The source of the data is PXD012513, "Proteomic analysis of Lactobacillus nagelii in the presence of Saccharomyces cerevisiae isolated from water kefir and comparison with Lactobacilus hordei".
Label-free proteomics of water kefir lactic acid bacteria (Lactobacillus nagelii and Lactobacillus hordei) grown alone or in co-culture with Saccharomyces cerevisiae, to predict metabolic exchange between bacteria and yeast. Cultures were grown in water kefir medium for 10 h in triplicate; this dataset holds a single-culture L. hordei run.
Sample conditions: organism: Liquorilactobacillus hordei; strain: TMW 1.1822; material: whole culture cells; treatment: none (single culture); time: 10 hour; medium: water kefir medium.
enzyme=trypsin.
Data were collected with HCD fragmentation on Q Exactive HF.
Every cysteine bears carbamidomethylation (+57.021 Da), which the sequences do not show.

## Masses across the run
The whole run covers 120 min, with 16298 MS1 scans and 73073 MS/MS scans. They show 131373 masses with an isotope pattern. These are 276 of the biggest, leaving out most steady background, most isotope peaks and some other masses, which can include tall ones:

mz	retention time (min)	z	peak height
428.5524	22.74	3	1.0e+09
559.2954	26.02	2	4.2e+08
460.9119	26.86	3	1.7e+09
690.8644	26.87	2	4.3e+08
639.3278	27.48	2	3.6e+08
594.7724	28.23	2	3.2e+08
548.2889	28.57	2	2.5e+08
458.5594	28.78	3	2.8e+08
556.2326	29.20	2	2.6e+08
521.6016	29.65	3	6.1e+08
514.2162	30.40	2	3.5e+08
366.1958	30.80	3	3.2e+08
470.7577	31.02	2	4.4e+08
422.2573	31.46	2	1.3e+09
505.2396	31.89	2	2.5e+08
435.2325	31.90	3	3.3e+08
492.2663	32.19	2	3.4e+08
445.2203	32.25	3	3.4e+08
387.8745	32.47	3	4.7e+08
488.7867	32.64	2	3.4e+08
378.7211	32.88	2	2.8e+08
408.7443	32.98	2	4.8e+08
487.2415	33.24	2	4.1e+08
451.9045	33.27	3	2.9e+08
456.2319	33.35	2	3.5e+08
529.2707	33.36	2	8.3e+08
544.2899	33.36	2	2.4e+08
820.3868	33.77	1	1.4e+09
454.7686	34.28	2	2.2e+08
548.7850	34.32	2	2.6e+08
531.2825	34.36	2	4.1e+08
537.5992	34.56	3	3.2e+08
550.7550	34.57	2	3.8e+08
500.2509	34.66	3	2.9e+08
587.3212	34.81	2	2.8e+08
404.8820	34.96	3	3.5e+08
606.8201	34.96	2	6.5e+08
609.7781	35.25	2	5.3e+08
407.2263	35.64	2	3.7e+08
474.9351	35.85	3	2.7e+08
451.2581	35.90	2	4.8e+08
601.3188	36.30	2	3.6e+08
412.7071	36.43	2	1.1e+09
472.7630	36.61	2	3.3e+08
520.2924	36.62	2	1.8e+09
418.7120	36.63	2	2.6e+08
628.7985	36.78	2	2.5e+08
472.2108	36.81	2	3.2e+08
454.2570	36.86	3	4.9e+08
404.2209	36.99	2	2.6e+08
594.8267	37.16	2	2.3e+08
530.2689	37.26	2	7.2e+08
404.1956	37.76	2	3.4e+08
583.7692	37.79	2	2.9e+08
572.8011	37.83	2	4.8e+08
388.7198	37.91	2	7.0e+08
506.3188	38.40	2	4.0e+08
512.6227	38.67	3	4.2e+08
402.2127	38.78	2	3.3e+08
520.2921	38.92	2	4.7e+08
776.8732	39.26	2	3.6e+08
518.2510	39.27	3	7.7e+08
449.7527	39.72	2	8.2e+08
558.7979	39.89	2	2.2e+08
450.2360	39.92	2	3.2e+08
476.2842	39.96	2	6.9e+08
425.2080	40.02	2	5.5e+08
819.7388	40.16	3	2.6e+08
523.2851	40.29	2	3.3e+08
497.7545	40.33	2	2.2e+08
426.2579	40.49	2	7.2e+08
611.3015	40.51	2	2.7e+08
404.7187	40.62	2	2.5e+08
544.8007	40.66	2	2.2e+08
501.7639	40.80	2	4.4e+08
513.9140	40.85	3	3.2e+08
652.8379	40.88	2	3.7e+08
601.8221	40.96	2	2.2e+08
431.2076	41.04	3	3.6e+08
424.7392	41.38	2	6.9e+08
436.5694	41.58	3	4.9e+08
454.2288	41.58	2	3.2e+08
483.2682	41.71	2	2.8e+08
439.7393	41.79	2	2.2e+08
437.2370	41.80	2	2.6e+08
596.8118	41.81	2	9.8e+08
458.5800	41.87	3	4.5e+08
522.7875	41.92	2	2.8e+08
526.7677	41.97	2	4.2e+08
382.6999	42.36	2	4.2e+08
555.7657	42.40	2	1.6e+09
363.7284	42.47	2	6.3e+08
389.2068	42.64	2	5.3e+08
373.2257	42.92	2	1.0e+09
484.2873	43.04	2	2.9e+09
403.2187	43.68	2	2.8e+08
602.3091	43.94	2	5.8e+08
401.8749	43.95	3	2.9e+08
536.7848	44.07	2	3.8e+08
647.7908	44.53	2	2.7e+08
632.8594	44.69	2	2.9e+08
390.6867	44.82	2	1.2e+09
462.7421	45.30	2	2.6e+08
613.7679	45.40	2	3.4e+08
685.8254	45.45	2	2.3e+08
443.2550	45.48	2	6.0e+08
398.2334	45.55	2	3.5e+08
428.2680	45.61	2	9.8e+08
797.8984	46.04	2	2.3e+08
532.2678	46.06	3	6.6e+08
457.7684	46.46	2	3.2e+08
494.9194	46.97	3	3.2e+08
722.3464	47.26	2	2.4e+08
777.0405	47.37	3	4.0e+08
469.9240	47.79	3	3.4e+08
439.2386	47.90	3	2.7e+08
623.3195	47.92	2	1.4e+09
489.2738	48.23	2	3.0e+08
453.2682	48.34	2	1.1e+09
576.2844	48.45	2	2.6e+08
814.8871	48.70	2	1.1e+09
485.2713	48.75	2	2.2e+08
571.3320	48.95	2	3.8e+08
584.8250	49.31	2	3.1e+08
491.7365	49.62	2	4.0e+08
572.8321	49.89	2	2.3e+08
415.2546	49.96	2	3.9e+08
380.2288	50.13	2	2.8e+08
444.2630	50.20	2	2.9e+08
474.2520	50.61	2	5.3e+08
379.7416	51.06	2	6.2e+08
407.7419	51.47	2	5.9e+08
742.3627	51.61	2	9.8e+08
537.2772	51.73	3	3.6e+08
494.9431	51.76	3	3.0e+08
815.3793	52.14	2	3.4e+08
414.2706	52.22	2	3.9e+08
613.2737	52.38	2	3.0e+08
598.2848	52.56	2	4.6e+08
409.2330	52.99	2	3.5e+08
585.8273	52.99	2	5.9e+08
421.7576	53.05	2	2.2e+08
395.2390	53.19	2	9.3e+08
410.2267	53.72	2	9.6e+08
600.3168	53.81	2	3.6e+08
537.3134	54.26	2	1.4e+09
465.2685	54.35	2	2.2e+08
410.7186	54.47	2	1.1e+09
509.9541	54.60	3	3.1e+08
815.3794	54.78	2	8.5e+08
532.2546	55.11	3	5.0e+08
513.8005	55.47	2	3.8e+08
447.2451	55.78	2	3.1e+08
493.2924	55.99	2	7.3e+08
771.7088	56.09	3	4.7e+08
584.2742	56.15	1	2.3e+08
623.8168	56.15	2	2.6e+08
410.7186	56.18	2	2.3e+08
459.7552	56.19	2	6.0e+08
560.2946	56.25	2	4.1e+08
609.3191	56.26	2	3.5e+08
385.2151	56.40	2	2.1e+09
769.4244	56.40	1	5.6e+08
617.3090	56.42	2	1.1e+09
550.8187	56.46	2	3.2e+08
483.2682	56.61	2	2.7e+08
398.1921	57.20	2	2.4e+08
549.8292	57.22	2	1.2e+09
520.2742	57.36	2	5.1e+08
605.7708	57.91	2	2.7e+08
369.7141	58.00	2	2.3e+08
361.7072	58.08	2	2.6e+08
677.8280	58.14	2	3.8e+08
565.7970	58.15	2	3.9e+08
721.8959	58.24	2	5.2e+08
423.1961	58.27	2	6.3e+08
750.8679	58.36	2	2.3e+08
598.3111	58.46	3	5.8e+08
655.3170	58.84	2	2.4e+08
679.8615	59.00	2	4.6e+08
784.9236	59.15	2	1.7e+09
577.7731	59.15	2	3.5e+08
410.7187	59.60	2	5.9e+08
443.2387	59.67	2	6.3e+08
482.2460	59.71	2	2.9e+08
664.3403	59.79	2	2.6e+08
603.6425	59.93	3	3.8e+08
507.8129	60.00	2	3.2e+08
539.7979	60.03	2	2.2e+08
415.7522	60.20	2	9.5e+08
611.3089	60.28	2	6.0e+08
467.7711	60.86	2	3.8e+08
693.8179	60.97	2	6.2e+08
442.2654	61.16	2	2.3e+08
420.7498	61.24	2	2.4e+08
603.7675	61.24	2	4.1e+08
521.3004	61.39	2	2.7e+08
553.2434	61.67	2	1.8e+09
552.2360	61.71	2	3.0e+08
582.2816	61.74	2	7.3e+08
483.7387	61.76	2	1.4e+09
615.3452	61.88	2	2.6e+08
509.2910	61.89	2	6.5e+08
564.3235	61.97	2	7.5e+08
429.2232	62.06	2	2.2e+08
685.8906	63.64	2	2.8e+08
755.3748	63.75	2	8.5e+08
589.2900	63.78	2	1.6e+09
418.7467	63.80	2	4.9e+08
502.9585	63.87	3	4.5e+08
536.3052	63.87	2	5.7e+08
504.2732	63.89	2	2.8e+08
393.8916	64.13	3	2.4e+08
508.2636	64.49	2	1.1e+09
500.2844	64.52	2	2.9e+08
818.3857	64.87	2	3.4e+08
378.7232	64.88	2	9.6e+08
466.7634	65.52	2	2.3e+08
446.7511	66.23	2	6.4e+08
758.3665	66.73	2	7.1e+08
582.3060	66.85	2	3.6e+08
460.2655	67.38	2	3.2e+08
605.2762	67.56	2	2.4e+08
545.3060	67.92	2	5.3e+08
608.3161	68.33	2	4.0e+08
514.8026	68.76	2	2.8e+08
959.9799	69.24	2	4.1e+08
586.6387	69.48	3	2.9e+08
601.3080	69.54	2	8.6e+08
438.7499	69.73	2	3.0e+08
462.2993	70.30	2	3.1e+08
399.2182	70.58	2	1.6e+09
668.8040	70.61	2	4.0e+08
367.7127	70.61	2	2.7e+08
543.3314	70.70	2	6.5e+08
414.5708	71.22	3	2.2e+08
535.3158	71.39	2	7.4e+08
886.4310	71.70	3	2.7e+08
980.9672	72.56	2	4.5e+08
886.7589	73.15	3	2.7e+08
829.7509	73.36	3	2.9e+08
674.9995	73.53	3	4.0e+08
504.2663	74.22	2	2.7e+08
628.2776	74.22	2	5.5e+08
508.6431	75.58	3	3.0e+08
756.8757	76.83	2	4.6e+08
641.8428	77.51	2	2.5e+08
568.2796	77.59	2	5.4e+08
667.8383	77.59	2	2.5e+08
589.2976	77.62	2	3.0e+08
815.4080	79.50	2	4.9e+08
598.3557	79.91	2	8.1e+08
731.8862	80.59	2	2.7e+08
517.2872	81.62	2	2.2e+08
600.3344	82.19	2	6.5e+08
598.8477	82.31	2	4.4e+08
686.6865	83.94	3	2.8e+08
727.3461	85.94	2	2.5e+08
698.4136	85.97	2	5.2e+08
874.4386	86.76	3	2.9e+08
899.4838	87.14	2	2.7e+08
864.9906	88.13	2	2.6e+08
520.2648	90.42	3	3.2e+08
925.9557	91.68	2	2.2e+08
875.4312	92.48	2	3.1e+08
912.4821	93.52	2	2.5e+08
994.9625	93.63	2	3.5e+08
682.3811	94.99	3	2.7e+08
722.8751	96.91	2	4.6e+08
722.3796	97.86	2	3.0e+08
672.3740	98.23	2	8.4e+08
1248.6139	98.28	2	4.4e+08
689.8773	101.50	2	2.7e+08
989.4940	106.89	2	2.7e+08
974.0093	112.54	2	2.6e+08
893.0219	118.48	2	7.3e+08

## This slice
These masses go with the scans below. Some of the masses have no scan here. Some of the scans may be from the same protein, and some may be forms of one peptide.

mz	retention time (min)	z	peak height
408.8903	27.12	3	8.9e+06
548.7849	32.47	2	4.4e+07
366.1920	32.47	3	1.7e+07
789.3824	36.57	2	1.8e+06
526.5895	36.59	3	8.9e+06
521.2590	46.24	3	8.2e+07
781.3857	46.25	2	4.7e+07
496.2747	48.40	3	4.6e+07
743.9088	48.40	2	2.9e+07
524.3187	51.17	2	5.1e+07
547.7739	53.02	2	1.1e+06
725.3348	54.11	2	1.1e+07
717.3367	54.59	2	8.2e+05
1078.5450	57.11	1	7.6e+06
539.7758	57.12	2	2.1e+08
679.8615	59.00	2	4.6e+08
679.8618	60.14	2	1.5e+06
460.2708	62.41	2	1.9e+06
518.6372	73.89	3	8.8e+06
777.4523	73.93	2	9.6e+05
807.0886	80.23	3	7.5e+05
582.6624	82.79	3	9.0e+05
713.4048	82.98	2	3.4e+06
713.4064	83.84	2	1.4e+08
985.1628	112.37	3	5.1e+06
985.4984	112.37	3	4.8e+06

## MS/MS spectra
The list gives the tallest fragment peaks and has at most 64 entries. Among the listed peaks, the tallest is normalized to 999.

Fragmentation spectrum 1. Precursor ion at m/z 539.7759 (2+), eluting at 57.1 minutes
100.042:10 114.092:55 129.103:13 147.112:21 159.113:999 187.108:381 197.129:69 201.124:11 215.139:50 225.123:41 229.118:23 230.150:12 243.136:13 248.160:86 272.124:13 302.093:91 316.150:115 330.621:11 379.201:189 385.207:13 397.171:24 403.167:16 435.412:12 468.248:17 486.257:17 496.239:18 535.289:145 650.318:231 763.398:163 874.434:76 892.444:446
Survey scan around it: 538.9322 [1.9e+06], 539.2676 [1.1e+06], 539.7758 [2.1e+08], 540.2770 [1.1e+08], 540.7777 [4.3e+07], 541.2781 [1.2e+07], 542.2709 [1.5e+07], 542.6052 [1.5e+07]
Match: SVEIDGVMTK (confidence 99%)
Source protein: Inosine-5'-monophosphate dehydrogenase (guaB, A0A3Q8CZ81, Liquorilactobacillus hordei)
Annotated peaks:
a2: 159.113
y8: 892.444
b2: 187.108
y6: 650.318
y3: 379.201
y7: 763.398
y5: 535.289
b3: 316.150
y2: 248.160
y8-H2O: 874.434
int EI-CO: 215.139
int EI-H2O: 225.123
int VE: 229.118
y1: 147.112
int DGVM: 403.167
int DGV: 272.124
y1-H2O: 129.103
int IDGV: 385.207
int EI: 243.136
y2-H2O: 230.150
int VE-CO: 201.124

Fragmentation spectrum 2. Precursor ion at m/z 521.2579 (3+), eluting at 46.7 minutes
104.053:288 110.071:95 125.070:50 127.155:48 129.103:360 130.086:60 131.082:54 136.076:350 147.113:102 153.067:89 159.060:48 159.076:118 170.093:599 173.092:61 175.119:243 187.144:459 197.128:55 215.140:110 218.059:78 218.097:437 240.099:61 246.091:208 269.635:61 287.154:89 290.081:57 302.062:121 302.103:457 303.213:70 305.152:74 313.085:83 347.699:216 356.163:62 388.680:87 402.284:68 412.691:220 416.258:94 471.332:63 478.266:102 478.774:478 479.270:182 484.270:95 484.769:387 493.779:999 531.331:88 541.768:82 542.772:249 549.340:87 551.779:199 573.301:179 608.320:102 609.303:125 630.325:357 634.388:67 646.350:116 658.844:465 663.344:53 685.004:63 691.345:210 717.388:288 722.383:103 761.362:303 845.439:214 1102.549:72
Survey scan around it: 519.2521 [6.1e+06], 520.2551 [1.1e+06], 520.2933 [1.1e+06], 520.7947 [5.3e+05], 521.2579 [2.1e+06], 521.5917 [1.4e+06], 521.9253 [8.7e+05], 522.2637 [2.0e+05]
Match: NMTIEQQADEVRK (confidence 99%)
Source protein: Inosine-5'-monophosphate dehydrogenase (guaB, A0A3Q8CZ81, Liquorilactobacillus hordei)
Annotated peaks:
y11²⁺: 658.844
a2: 218.097
y1-H2O: 129.103
immonium M: 104.053
y6: 717.388
y9-H2O²⁺: 542.772
y7: 845.439
b2: 246.091
y9²⁺: 551.779
y5: 646.350
y10²⁺: 608.320
y1: 147.113
y4: 531.331
y9: 1102.549
y2: 303.213
y3: 402.284
y1-NH3: 130.086

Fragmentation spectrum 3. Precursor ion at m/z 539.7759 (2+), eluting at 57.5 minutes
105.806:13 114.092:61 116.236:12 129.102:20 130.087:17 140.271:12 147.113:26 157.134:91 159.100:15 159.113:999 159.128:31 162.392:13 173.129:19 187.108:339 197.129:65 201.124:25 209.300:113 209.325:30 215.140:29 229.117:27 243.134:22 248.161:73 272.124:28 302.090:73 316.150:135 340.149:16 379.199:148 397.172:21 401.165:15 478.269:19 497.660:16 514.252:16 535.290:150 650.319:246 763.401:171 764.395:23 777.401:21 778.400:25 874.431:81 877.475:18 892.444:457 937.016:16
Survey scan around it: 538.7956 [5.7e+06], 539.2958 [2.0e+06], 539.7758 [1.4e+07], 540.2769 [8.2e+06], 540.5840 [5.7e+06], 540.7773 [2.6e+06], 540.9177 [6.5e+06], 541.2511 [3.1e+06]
Same precursor as scan 1 and at about the same time. The peaks in common include scan 1's b3, y1, y2, y3, y5, y6, y7 and y8.
Match: SVEIDGVMTK (confidence 99%)
Source protein: Inosine-5'-monophosphate dehydrogenase (guaB, A0A3Q8CZ81, Liquorilactobacillus hordei)
Annotated peaks:
a2: 159.113
y8: 892.444
b2: 187.108
y6: 650.319
y7: 763.401
y5: 535.290
y3: 379.199
b3: 316.150
y8-H2O: 874.431
y2: 248.161
int EI-CO: 215.140
int DGV: 272.124
int VE: 229.117
y1: 147.113
int VE-CO: 201.124
int EI: 243.134
y1-H2O: 129.102
y4: 478.269
y1-NH3: 130.087

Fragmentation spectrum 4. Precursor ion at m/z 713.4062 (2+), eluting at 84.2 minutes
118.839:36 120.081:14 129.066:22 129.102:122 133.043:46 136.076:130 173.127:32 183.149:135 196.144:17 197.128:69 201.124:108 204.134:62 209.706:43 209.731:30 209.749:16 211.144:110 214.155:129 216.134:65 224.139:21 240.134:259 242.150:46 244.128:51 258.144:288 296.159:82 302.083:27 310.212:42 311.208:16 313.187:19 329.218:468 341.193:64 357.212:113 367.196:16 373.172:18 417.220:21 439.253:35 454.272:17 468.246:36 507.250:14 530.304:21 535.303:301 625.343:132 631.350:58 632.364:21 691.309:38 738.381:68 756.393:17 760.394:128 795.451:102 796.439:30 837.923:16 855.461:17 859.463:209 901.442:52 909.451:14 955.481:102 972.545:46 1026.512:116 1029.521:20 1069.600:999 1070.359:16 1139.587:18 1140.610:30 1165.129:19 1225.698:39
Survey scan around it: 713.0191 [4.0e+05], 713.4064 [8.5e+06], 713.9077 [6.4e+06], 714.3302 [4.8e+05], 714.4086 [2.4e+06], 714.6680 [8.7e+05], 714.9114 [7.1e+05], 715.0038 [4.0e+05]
Match: ISGVPIVETLQNR (confidence 99%)
Source protein: Inosine-5'-monophosphate dehydrogenase (guaB, A0A3Q8CZ81, Liquorilactobacillus hordei)
Annotated peaks:
y9: 1069.600
a4: 329.218
y9²⁺: 535.303
b3: 258.144
b3-H2O: 240.134
y7: 859.463
int PI-CO: 183.149
int LQ-CO: 214.155
y6: 760.394
b4: 357.212
int PI: 211.144
b2: 201.124
int VP: 197.128
y5: 631.350
int SGV: 244.128
y8: 972.545
int LQ: 242.150
int VPI: 310.212
y11: 1225.698
int PIVE: 439.253
a2: 173.127
y4: 530.304
y3: 417.220

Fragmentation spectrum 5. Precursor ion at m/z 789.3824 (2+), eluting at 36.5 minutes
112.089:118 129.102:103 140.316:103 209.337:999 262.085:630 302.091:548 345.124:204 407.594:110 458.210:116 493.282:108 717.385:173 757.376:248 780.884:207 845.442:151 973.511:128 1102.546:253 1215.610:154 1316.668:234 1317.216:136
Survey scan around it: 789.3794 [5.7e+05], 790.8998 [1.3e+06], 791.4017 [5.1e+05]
Compared with scan 2, this peptide measures about 16.00 Da heavier. Recurring here: that scan's y6, y7 and y9. Moved by the same mass: scan 2's b2 to 262.085.
Match: NM[+15.9949]TIEQQADEVRK (confidence 99%)
Source protein: Inosine-5'-monophosphate dehydrogenase (guaB, A0A3Q8CZ81, Liquorilactobacillus hordei)
Annotated peaks:
b2: 262.085
y9: 1102.546
p-CH4SO²⁺: 757.376
y11: 1316.668
p-NH3²⁺: 780.884
b3-H2O: 345.124
y6: 717.385
y10: 1215.610
y7: 845.442
y8: 973.511
b4-H2O: 458.210
y1-H2O: 129.102

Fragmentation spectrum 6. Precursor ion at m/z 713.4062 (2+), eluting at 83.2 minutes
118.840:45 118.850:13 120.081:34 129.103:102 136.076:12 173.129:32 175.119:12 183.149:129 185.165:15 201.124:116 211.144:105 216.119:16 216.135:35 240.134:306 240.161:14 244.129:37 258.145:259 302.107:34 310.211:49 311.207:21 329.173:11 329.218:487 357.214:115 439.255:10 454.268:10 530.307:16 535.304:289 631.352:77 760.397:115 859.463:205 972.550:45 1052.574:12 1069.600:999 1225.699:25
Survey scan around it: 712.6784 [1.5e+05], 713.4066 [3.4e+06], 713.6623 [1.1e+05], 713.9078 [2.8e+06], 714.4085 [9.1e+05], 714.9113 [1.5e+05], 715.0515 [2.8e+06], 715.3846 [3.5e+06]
Same precursor as scan 4. The peaks in common include scan 4's y4, y5, y6, y7, y8, y9, y9²⁺ and y11.
Match: ISGVPIVETLQNR (confidence 99%)
Source protein: Inosine-5'-monophosphate dehydrogenase (guaB, A0A3Q8CZ81, Liquorilactobacillus hordei)
Annotated peaks:
y9: 1069.600
a4: 329.218
b3-H2O: 240.134
y9²⁺: 535.304
b3: 258.145
y7: 859.463
int PI-CO: 183.149
b2: 201.124
b4: 357.214
y6: 760.397
int PI: 211.144
y5: 631.352
int VPI: 310.211
y8: 972.550
int SGV: 244.129
a2: 173.129
y11: 1225.699
y4: 530.307
y1: 175.119
y9-NH3: 1052.574
b5: 454.268
int PIVE: 439.255

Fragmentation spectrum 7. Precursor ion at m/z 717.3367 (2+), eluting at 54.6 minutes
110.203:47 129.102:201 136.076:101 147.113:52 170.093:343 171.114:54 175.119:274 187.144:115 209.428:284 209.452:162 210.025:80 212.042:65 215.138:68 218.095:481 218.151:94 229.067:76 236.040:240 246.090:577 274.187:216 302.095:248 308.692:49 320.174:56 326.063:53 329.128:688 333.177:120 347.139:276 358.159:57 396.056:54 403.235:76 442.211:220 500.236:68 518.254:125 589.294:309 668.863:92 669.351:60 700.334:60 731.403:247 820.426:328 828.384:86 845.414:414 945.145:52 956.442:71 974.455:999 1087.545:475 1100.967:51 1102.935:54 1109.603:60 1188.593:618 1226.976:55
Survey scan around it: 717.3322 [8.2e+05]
Against scan 2, the neutral mass is about 128.09 Da lighter. The peaks in common include scan 2's b2. Shifted by that mass: scan 2's y2 to 175.119 (y1 here), y3 to 274.187 (y2 here), y4 to 403.235 (y3 here), y5 to 518.254 (y4 here), y6 to 589.294 (y5 here).
Match: NMTIEQQADEVR (confidence 99%)
Source protein: Inosine-5'-monophosphate dehydrogenase (guaB, A0A3Q8CZ81, Liquorilactobacillus hordei)
Annotated peaks:
y8: 974.455
b3-H2O: 329.128
y10: 1188.593
b2: 246.090
a2: 218.095
y9: 1087.545
y7: 845.414
y5: 589.294
b3: 347.139
y1: 175.119
b4-H2O: 442.211
y2: 274.187
y4: 518.254
int TI-CO: 187.144
y7-NH3: 828.384
y3: 403.235
b2-NH3: 229.067
y8-H2O: 956.442
int TI: 215.138
y6-NH3: 700.334

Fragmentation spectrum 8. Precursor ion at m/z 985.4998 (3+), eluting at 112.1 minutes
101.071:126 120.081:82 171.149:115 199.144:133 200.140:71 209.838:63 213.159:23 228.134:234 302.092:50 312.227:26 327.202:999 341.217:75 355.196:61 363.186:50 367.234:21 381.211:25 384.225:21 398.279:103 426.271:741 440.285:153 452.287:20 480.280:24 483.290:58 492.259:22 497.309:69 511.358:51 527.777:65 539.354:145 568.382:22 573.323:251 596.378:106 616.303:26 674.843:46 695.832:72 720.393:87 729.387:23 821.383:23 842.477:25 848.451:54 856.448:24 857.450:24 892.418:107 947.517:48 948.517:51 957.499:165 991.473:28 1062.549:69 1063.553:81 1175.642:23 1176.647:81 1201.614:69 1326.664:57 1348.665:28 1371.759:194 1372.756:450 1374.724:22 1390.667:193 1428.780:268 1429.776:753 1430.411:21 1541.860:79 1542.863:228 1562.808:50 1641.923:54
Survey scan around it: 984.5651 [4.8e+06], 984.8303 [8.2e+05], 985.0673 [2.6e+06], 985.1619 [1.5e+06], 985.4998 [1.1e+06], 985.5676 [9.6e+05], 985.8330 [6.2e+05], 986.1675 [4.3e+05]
Match: RSESGVIIDPFFLTPSNTVAEAEGLM[+15.9949]R as its M+2 isotope (confidence 90%)
Source protein: Inosine-5'-monophosphate dehydrogenase (guaB, A0A3Q8CZ81, Liquorilactobacillus hordei)
Annotated peaks:
y13: 1390.667
b9: 957.499
y8: 892.418
immonium F: 120.081
y13²⁺: 695.832
b11: 1201.614
b10²⁺: 527.777
y13-CH4SO: 1326.664
b14: 1562.808
b12²⁺: 674.843
y9: 991.473
b12: 1348.665
b6: 616.303
b8: 842.477
y7: 821.383
b7: 729.387
y4: 492.259

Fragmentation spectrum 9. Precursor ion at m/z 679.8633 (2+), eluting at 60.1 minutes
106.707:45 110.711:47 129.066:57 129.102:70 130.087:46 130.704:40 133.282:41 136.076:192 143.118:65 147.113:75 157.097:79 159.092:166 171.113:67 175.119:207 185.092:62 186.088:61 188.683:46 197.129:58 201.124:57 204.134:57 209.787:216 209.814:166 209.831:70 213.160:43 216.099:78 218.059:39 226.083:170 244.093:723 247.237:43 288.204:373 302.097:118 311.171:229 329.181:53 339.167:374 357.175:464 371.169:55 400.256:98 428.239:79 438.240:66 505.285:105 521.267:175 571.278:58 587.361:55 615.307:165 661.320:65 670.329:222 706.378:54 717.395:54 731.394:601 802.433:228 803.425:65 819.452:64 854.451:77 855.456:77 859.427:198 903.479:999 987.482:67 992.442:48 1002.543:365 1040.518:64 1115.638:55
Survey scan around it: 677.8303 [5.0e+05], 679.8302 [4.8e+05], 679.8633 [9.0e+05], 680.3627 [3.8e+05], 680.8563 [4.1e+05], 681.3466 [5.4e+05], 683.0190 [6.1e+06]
Match: ENLVTAPEGTSLK (confidence 99%)
Source protein: Inosine-5'-monophosphate dehydrogenase (guaB, A0A3Q8CZ81, Liquorilactobacillus hordei)
Annotated peaks:
y9: 903.479
b2: 244.093
y7: 731.394
b3: 357.175
b3-H2O: 339.167
y10: 1002.543
y8: 802.433
b2-H2O: 226.083
a2: 216.099
y1: 147.113
y1-H2O: 129.102
b4-H2O: 438.240
int VT: 201.124
y11: 1115.638
a3: 329.181
y1-NH3: 130.087
int LV: 213.160

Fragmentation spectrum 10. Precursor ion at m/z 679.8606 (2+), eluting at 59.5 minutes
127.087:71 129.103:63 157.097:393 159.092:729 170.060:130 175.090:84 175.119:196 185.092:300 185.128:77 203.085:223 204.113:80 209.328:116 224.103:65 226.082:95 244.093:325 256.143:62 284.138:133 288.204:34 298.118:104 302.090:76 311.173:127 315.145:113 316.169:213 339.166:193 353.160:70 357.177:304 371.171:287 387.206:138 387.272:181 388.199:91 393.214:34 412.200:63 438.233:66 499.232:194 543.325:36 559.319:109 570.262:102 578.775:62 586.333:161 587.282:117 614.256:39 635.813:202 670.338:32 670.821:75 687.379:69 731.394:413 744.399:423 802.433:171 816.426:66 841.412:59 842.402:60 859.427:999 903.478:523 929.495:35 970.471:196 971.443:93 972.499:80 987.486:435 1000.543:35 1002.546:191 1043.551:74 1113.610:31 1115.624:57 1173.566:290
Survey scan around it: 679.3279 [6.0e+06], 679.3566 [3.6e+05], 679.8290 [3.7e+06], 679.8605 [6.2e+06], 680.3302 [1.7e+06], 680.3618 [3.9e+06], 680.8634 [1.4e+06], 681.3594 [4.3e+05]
The same precursor as scan 9. Recurring here: that scan's b2, b3, y7, y8, y9, y10 and y11.
Match: ENLVTAPEGTSLK (confidence 90%)
Source protein: Inosine-5'-monophosphate dehydrogenase (guaB, A0A3Q8CZ81, Liquorilactobacillus hordei)
Annotated peaks:
y9: 903.478
y7: 731.394
b2: 244.093
b3: 357.177
b3-H2O: 339.166
y10: 1002.546
y8: 802.433
b2-H2O: 226.082
b4-H2O: 438.233
y1-H2O: 129.103
y11: 1115.624

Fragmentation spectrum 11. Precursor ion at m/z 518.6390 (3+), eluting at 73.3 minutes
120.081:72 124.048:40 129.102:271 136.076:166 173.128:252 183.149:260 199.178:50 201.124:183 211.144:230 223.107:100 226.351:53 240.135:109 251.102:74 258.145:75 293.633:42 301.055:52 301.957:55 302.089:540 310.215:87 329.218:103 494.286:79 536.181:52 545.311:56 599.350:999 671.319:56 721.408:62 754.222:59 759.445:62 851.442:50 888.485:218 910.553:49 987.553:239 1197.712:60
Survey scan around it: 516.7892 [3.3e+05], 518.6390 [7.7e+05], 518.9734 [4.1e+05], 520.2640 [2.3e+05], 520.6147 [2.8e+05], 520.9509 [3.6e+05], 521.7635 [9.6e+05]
Compared with scan 4, the neutral mass is about 128.10 Da heavier. The peaks in common include that scan's b2 and b3. Moved by the same mass: that scan's y3 to 545.311 (y4 here), y5 to 759.445 (y6 here), y6 to 888.485 (y7 here), y7 to 987.553 (y8 here), y9 to 1197.712 (y10 here).
Match: ISGVPIVETLQNRK (confidence 99%)
Source protein: Inosine-5'-monophosphate dehydrogenase (guaB, A0A3Q8CZ81, Liquorilactobacillus hordei)
Annotated peaks:
y10²⁺: 599.350
y1-H2O: 129.102
int PI-CO: 183.149
a2: 173.128
y8: 987.553
int PI: 211.144
y7: 888.485
b2: 201.124
b3-H2O: 240.135
int VPI: 310.215
y8²⁺: 494.286
b3: 258.145
y6: 759.445
y10: 1197.712
y4: 545.311

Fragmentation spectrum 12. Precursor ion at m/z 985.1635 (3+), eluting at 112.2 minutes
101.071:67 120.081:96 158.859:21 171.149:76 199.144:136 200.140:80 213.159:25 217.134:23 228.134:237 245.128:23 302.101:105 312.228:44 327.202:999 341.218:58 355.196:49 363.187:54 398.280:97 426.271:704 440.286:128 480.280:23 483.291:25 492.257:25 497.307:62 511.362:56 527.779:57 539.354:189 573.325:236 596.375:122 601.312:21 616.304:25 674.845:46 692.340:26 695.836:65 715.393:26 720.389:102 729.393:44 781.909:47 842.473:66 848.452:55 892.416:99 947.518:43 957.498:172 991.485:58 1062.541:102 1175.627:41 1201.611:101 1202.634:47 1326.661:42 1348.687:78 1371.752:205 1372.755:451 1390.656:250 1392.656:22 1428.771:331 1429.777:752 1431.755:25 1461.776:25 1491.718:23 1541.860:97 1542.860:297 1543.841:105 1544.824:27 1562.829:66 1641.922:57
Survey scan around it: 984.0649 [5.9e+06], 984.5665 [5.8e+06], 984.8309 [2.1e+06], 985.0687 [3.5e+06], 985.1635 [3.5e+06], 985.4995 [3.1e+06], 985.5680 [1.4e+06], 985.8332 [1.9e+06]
Match: RSESGVIIDPFFLTPSNTVAEAEGLM[+15.9949]R as its M+1 isotope (confidence 99%)
Source protein: Inosine-5'-monophosphate dehydrogenase (guaB, A0A3Q8CZ81, Liquorilactobacillus hordei)
Annotated peaks:
y13: 1390.656
b9: 957.498
b11: 1201.611
y8: 892.416
immonium F: 120.081
b12: 1348.687
b14: 1562.829
b8: 842.473
y13²⁺: 695.836
y9: 991.485
b10²⁺: 527.779
b14²⁺: 781.909
b12²⁺: 674.845
b7: 729.393
y13-CH4SO: 1326.661
b14-H2O: 1544.824
y6: 692.340
b13: 1461.776
b6: 616.304
y4: 492.257
y14: 1491.718
b11²⁺: 601.312

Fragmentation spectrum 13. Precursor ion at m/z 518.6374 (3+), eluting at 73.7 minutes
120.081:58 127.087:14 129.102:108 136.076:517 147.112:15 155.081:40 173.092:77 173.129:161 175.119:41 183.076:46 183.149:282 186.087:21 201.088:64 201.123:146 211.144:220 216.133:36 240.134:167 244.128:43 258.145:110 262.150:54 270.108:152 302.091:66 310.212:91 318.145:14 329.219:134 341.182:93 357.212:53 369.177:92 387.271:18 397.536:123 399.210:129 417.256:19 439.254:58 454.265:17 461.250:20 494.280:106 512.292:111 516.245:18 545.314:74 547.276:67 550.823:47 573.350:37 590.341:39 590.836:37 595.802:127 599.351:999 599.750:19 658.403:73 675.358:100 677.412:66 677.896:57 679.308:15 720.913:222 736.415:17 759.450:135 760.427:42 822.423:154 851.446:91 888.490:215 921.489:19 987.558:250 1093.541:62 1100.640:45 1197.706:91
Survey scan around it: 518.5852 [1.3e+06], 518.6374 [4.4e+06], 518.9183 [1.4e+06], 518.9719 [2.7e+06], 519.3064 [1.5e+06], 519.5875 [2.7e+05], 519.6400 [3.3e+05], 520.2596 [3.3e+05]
Same precursor as scan 11 and at about the same time. The peaks in common include that scan's b2, b3, y4, y6, y7, y8, y8²⁺ and y10²⁺.
Match: ISGVPIVETLQNRK (confidence 99%)
Source protein: Inosine-5'-monophosphate dehydrogenase (guaB, A0A3Q8CZ81, Liquorilactobacillus hordei)
Annotated peaks:
y10²⁺: 599.351
int PI-CO: 183.149
y8: 987.558
y13²⁺: 720.913
int PI: 211.144
y7: 888.490
b3-H2O: 240.134
a2: 173.129
b2: 201.123
y6: 759.450
a4: 329.219
int QNR: 399.210
int LQNR: 512.292
b3: 258.145
y1-H2O: 129.102
y8²⁺: 494.280
int SGVP: 341.182
int VPI: 310.212
y4: 545.314
y5: 658.403
int PIVE: 439.254
b4: 357.212
y9²⁺: 550.823
y9: 1100.640
int SGV: 244.128
y10-H2O²⁺: 590.341
y10-NH3²⁺: 590.836
y3: 417.256
b5: 454.265
y1: 147.112

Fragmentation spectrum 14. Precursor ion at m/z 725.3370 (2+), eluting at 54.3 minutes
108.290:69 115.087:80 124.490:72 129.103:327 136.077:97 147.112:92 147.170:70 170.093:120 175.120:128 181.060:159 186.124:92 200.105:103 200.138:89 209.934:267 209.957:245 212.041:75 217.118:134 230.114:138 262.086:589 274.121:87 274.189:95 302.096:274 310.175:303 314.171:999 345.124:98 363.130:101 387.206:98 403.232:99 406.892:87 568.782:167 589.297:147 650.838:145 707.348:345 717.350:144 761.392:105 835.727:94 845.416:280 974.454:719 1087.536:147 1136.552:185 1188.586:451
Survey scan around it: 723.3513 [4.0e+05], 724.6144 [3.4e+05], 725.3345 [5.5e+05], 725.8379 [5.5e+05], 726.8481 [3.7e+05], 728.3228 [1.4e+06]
Against scan 7, this peptide measures about 16.00 Da heavier. Shared peaks include that scan's y1, y2, y3, y5, y7, y8, y9 and y10. Moved by the same mass: that scan's b2 to 262.086, b3 to 363.130.
Match: NM[+15.9949]TIEQQADEVR (confidence 99%)
Source protein: Inosine-5'-monophosphate dehydrogenase (guaB, A0A3Q8CZ81, Liquorilactobacillus hordei)
Annotated peaks:
y8: 974.454
b2: 262.086
y10: 1188.586
y7: 845.416
y5: 589.297
y9: 1087.536
y6: 717.350
y1: 175.120
b3: 363.130
y3: 403.232
b3-H2O: 345.124
y2: 274.189

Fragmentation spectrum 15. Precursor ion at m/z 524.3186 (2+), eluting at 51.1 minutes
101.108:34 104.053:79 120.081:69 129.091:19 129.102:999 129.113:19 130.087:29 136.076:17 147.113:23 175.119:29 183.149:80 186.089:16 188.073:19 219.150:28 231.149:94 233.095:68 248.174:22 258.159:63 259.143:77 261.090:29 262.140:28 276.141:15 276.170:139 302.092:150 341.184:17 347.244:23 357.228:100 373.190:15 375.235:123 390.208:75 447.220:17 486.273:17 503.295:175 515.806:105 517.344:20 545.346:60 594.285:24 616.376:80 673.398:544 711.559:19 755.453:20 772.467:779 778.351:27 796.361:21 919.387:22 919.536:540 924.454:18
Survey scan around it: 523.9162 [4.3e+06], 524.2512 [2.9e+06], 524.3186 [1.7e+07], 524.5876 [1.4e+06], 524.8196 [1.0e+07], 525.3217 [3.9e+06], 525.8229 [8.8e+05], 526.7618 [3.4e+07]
Match: KFVGIITNR (confidence 99%)
Source protein: Inosine-5'-monophosphate dehydrogenase (guaB, A0A3Q8CZ81, Liquorilactobacillus hordei)
Annotated peaks:
y7: 772.467
y6: 673.398
y8: 919.536
y4: 503.295
b2: 276.170
b3: 375.235
p-NH3²⁺: 515.806
b3-H2O: 357.228
y5: 616.376
b2-NH3: 259.143
y3: 390.208
immonium F: 120.081
b2-H2O: 258.159
b5: 545.346
a1: 101.108
y1: 175.119
a3: 347.244
a2: 248.174
immonium R: 129.113

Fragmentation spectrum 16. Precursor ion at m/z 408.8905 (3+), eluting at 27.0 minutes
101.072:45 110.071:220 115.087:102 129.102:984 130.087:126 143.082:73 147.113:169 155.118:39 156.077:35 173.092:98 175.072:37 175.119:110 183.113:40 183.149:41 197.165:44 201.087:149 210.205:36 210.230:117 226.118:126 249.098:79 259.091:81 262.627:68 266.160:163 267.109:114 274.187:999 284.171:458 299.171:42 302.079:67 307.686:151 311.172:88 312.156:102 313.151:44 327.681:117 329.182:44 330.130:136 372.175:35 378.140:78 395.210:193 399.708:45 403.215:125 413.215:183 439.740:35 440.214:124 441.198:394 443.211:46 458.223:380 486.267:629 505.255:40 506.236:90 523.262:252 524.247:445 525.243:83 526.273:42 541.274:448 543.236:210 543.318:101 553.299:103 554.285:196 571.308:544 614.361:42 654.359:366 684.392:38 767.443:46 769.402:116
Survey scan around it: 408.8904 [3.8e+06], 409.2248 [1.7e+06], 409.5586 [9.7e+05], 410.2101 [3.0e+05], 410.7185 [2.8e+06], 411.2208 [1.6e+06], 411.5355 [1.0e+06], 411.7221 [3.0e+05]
Match: KAEEILQEHK (confidence 99%)
Source protein: Inosine-5'-monophosphate dehydrogenase (guaB, A0A3Q8CZ81, Liquorilactobacillus hordei)
Annotated peaks:
y1-H2O: 129.102
b5: 571.308
y2: 284.171
y4: 541.274
y4-NH3: 524.247
b4-NH3: 441.198
b4: 458.223
y5: 654.359
y4-H2O: 523.262
immonium H: 110.071
b5-NH3: 554.285
y3: 413.215
y1: 147.113
y2-H2O: 266.160
int AE: 201.087
int AEE: 330.130
y1-NH3: 130.087
p-NH3³⁺: 403.215
b4-H2O: 440.214
y5²⁺: 327.681
int EH: 267.109
b5-H2O: 553.299
b3-NH3: 312.156
int AE-CO: 173.092
b3-H2O: 311.172
int EE: 259.091
int EH-H2O: 249.098
y4-NH3²⁺: 262.627
int AEEI: 443.211
y6: 767.443
immonium Q: 101.072
b3: 329.182
b2-NH3: 183.113
b6: 684.392
y7-H2O²⁺: 439.740
int EEI: 372.175

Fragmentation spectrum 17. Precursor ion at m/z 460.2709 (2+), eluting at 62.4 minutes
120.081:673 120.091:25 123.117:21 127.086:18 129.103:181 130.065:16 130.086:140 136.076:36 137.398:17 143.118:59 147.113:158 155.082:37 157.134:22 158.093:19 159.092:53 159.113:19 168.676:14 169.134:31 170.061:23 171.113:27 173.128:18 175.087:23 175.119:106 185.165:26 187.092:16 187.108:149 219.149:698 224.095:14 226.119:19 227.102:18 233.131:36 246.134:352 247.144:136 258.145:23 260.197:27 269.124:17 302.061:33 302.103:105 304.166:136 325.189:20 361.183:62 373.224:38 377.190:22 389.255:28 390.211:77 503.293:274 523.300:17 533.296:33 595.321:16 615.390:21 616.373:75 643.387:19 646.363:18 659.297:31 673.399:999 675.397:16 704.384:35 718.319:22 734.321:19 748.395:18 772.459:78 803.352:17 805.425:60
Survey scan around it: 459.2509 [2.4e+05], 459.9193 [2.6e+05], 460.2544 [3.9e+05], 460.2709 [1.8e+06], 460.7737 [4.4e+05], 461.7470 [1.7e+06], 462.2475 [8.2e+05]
Relative to scan 15, this peptide measures about 128.10 Da lighter. The peaks in common include that scan's y1, y3, y4, y5 and y6. Shifted by that mass: that scan's b3 to 247.144 (b2 here).
Match: FVGIITNR (confidence 99%)
Source protein: Inosine-5'-monophosphate dehydrogenase (guaB, A0A3Q8CZ81, Liquorilactobacillus hordei)
Annotated peaks:
y6: 673.399
a2: 219.149
immonium F: 120.081
y4: 503.293
b3: 304.166
b2: 247.144
y1: 175.119
y3: 390.211
y5: 616.373
int GI-CO: 143.118
int GI: 171.113
y1-NH3: 158.093

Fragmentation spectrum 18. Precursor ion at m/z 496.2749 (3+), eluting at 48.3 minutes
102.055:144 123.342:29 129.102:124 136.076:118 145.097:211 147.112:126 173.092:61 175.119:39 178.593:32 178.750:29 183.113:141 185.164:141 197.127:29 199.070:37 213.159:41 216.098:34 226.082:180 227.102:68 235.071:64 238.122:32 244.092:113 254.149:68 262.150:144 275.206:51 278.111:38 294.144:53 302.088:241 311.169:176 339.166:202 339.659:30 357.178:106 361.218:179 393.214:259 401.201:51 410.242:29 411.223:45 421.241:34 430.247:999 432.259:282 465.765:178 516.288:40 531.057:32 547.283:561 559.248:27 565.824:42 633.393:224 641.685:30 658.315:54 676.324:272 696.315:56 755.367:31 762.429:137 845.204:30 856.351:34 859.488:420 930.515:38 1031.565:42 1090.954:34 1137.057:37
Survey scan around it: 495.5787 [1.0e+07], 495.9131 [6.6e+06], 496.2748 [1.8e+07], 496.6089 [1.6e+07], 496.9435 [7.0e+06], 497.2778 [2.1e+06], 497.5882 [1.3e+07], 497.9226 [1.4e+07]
Relative to scan 9, the neutral mass is about 128.09 Da heavier. Shared peaks include scan 9's b2, b3 and y1. Shifted by that mass: scan 9's y7 to 859.488 (y8 here), y8 to 930.515 (y9 here), y9 to 1031.565 (y10 here).
Match: ENLVTAPEGTSLKK (confidence 99%)
Source protein: Inosine-5'-monophosphate dehydrogenase (guaB, A0A3Q8CZ81, Liquorilactobacillus hordei)
Annotated peaks:
y8²⁺: 430.247
y8: 859.488
y6: 633.393
int TA-CO: 145.097
b3-H2O: 339.166
b2-H2O: 226.082
y9²⁺: 465.765
a1: 102.055
int LV-CO: 185.164
y7: 762.429
y1: 147.112
y1-H2O: 129.102
b2: 244.092
b3: 357.178
int PE: 227.102
int TA: 173.092
y2: 275.206
y11²⁺: 565.824
y10: 1031.565
int LV: 213.159
y10²⁺: 516.288
y9: 930.515
y8-H2O²⁺: 421.241
a2: 216.098

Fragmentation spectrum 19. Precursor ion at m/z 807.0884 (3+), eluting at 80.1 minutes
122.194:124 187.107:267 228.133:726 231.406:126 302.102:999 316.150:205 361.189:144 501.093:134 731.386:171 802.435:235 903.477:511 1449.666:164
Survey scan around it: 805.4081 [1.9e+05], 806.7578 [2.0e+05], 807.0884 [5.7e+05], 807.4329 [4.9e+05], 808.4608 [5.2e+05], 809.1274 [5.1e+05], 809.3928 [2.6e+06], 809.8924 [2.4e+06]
Match: SVEIDGVMTKENLVTAPEGTSLK as its M+1 isotope (confidence 60%); or other (confidence 40%)
Source protein: Inosine-5'-monophosphate dehydrogenase (guaB, A0A3Q8CZ81, Liquorilactobacillus hordei), if the peptide is right
Annotated peaks:
y9: 903.477
b2: 187.107
y8: 802.435
b3: 316.150
y7: 731.386
int MTK: 361.189

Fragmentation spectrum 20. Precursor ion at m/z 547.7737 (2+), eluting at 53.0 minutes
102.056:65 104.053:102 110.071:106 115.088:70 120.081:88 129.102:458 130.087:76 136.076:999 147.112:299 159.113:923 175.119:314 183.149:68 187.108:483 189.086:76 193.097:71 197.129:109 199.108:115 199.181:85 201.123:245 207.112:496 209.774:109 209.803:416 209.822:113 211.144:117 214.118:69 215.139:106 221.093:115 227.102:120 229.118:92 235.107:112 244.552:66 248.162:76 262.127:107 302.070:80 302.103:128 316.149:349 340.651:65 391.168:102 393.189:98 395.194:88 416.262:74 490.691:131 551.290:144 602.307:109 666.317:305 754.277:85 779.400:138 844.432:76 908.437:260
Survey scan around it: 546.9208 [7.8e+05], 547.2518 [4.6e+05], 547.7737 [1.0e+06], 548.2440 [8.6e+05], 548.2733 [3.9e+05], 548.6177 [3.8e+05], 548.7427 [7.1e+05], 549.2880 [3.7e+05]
Relative to scan 1, the neutral mass is about 16.00 Da heavier. Recurring here: scan 1's b2, b3, y1 and y2. Moved by the same mass: scan 1's y3 to 395.194, y5 to 551.290, y6 to 666.317, y7 to 779.400, y8 to 908.437.
Match: SVEIDGVM[+15.9949]TK (confidence 99%)
Source protein: Inosine-5'-monophosphate dehydrogenase (guaB, A0A3Q8CZ81, Liquorilactobacillus hordei)
Annotated peaks:
a2: 159.113
b2: 187.108
y1-H2O: 129.102
b3: 316.149
y6: 666.317
y1: 147.112
y8: 908.437
y5: 551.290
y7: 779.400
immonium M: 104.053
y3: 395.194
y1-NH3: 130.087
y2: 248.162
immonium E: 102.056

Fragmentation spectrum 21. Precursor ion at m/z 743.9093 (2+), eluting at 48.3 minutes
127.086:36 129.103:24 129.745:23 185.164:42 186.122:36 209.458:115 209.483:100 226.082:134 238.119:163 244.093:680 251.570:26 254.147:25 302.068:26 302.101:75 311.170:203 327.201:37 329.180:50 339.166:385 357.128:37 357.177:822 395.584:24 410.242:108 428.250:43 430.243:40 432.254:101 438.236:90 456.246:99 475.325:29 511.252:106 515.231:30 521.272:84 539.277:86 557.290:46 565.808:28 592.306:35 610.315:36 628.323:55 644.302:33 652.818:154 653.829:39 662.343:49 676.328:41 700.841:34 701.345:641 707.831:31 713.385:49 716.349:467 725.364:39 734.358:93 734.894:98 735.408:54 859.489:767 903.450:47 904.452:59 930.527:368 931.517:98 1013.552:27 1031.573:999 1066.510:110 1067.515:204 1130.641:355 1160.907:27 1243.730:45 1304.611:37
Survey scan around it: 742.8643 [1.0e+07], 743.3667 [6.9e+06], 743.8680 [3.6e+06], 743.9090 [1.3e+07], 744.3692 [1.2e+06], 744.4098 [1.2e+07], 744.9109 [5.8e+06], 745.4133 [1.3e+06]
The same neutral mass as scan 18, in a different charge state and at about the same time. Shared peaks include that scan's b2, b3, y8, y8²⁺, y9 and y10.
Match: ENLVTAPEGTSLKK (confidence 90%)
Source protein: Inosine-5'-monophosphate dehydrogenase (guaB, A0A3Q8CZ81, Liquorilactobacillus hordei)
Annotated peaks:
y10: 1031.573
b3: 357.177
y8: 859.489
b2: 244.093
b3-H2O: 339.166
y9: 930.527
y11: 1130.641
b2-H2O: 226.082
b4: 456.246
b4-H2O: 438.236
b5-H2O: 539.277
a3: 329.180
b13-NH3²⁺: 662.343
b5: 557.290
y12: 1243.730
a4: 428.250
y8²⁺: 430.243
int NLV: 327.201
b6-H2O: 610.315
y4: 475.325
y10-H2O: 1013.552
y1-H2O: 129.103

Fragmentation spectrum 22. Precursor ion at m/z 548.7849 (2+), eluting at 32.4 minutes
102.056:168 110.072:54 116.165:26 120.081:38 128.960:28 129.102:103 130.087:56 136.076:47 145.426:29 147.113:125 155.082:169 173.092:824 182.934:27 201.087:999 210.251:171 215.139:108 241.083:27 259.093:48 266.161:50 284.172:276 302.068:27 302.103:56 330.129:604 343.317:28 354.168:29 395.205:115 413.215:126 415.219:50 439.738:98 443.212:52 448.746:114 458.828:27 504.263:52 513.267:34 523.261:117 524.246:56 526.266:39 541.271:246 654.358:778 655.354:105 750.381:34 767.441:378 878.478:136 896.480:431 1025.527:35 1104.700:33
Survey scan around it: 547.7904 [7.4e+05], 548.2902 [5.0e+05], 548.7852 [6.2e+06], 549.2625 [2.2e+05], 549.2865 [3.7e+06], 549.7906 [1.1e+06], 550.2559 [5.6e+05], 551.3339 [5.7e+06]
Against scan 16, this peptide measures about 128.09 Da lighter. Recurring here: scan 16's y1, y2, y3, y4, y5 and y6. Shifted by that mass: scan 16's b3 to 201.087 (b2 here), b4 to 330.129 (b3 here), b5 to 443.212 (b4 here).
Match: AEEILQEHK (confidence 99%)
Source protein: Inosine-5'-monophosphate dehydrogenase (guaB, A0A3Q8CZ81, Liquorilactobacillus hordei)
Annotated peaks:
b2: 201.087
a2: 173.092
y5: 654.358
b3: 330.129
y7: 896.480
y6: 767.441
y2: 284.172
y4: 541.271
immonium E: 102.056
y7-H2O: 878.478
y3: 413.215
y1: 147.113
y4-H2O: 523.261
y3-H2O: 395.205
y7²⁺: 448.746
y1-H2O: 129.102
y7-H2O²⁺: 439.738
y1-NH3: 130.087
y4-NH3: 524.246
immonium H: 110.072
y8-H2O²⁺: 504.263
b4: 443.212
y2-H2O: 266.161
a4: 415.219
int EE: 259.093
y8: 1025.527
y8²⁺: 513.267
int EE-H2O: 241.083

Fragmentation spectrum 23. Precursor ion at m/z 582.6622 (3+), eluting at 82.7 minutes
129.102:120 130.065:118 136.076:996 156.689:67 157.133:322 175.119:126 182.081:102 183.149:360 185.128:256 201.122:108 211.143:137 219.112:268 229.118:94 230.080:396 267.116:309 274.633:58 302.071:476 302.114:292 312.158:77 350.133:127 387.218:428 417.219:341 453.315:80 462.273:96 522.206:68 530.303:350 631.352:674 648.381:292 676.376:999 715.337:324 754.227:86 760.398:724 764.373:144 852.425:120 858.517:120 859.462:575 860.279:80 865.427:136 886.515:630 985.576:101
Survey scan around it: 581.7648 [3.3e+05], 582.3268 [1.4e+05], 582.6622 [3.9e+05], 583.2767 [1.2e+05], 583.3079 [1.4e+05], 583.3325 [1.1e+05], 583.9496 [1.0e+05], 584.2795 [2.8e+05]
Match: YRISGVPIVETLQNR as its M+1 isotope (confidence 99%)
Source protein: Inosine-5'-monophosphate dehydrogenase (guaB, A0A3Q8CZ81, Liquorilactobacillus hordei)
Annotated peaks:
b6: 676.376
immonium Y: 136.076
y6: 760.398
y5: 631.352
b8: 886.515
y7: 859.462
b7²⁺: 387.218
int PI-CO: 183.149
y4: 530.303
y3: 417.219
a6: 648.381
int PI: 211.143
y1: 175.119
a8: 858.517
int IS: 201.122
b9: 985.576
int VE: 229.118

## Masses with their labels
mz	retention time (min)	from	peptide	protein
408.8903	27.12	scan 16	KAEEILQEHK	guaB
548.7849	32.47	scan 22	AEEILQEHK	guaB
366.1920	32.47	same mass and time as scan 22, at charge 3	AEEILQEHK	guaB
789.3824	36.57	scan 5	NM[+15.9949]TIEQQADEVRK	guaB
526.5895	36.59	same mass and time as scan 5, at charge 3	NM[+15.9949]TIEQQADEVRK	guaB
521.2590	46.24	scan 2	NMTIEQQADEVRK	guaB
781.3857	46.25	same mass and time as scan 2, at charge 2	NMTIEQQADEVRK	guaB
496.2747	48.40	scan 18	ENLVTAPEGTSLKK	guaB
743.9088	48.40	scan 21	ENLVTAPEGTSLKK	guaB
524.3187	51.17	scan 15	KFVGIITNR	guaB
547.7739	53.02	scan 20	SVEIDGVM[+15.9949]TK	guaB
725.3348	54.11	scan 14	NM[+15.9949]TIEQQADEVR	guaB
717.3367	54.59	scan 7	NMTIEQQADEVR	guaB
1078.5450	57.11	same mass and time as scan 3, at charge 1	SVEIDGVMTK	guaB
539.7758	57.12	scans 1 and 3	SVEIDGVMTK	guaB
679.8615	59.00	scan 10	ENLVTAPEGTSLK	guaB
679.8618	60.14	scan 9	ENLVTAPEGTSLK	guaB
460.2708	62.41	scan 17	FVGIITNR	guaB
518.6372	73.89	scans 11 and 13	ISGVPIVETLQNRK	guaB
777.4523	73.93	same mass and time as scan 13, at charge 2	ISGVPIVETLQNRK	guaB
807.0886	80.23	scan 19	SVEIDGVMTKENLVTAPEGTSLK as its M+1 isotope (uncertain)	guaB, if the peptide is right
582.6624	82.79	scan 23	YRISGVPIVETLQNR as its M+1 isotope	guaB
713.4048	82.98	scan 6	ISGVPIVETLQNR	guaB
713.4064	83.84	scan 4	ISGVPIVETLQNR	guaB
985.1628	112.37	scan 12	RSESGVIIDPFFLTPSNTVAEAEGLM[+15.9949]R as its M+1 isotope	guaB
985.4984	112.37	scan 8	RSESGVIIDPFFLTPSNTVAEAEGLM[+15.9949]R as its M+2 isotope	guaB

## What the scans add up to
- Scans 1, 2, 3, 4, 5, 6, 7, 8, 9, 10, 11, 12, 13, 14, 15, 16, 17, 18, 20, 21, 22 and 23: 13 peptides of Inosine-5'-monophosphate dehydrogenase (guaB, A0A3Q8CZ81, Liquorilactobacillus hordei). These scans cover residues 77-89, 92-118, 120-143 and 152-184 of its 494 residues. Scan 19 may belong here too.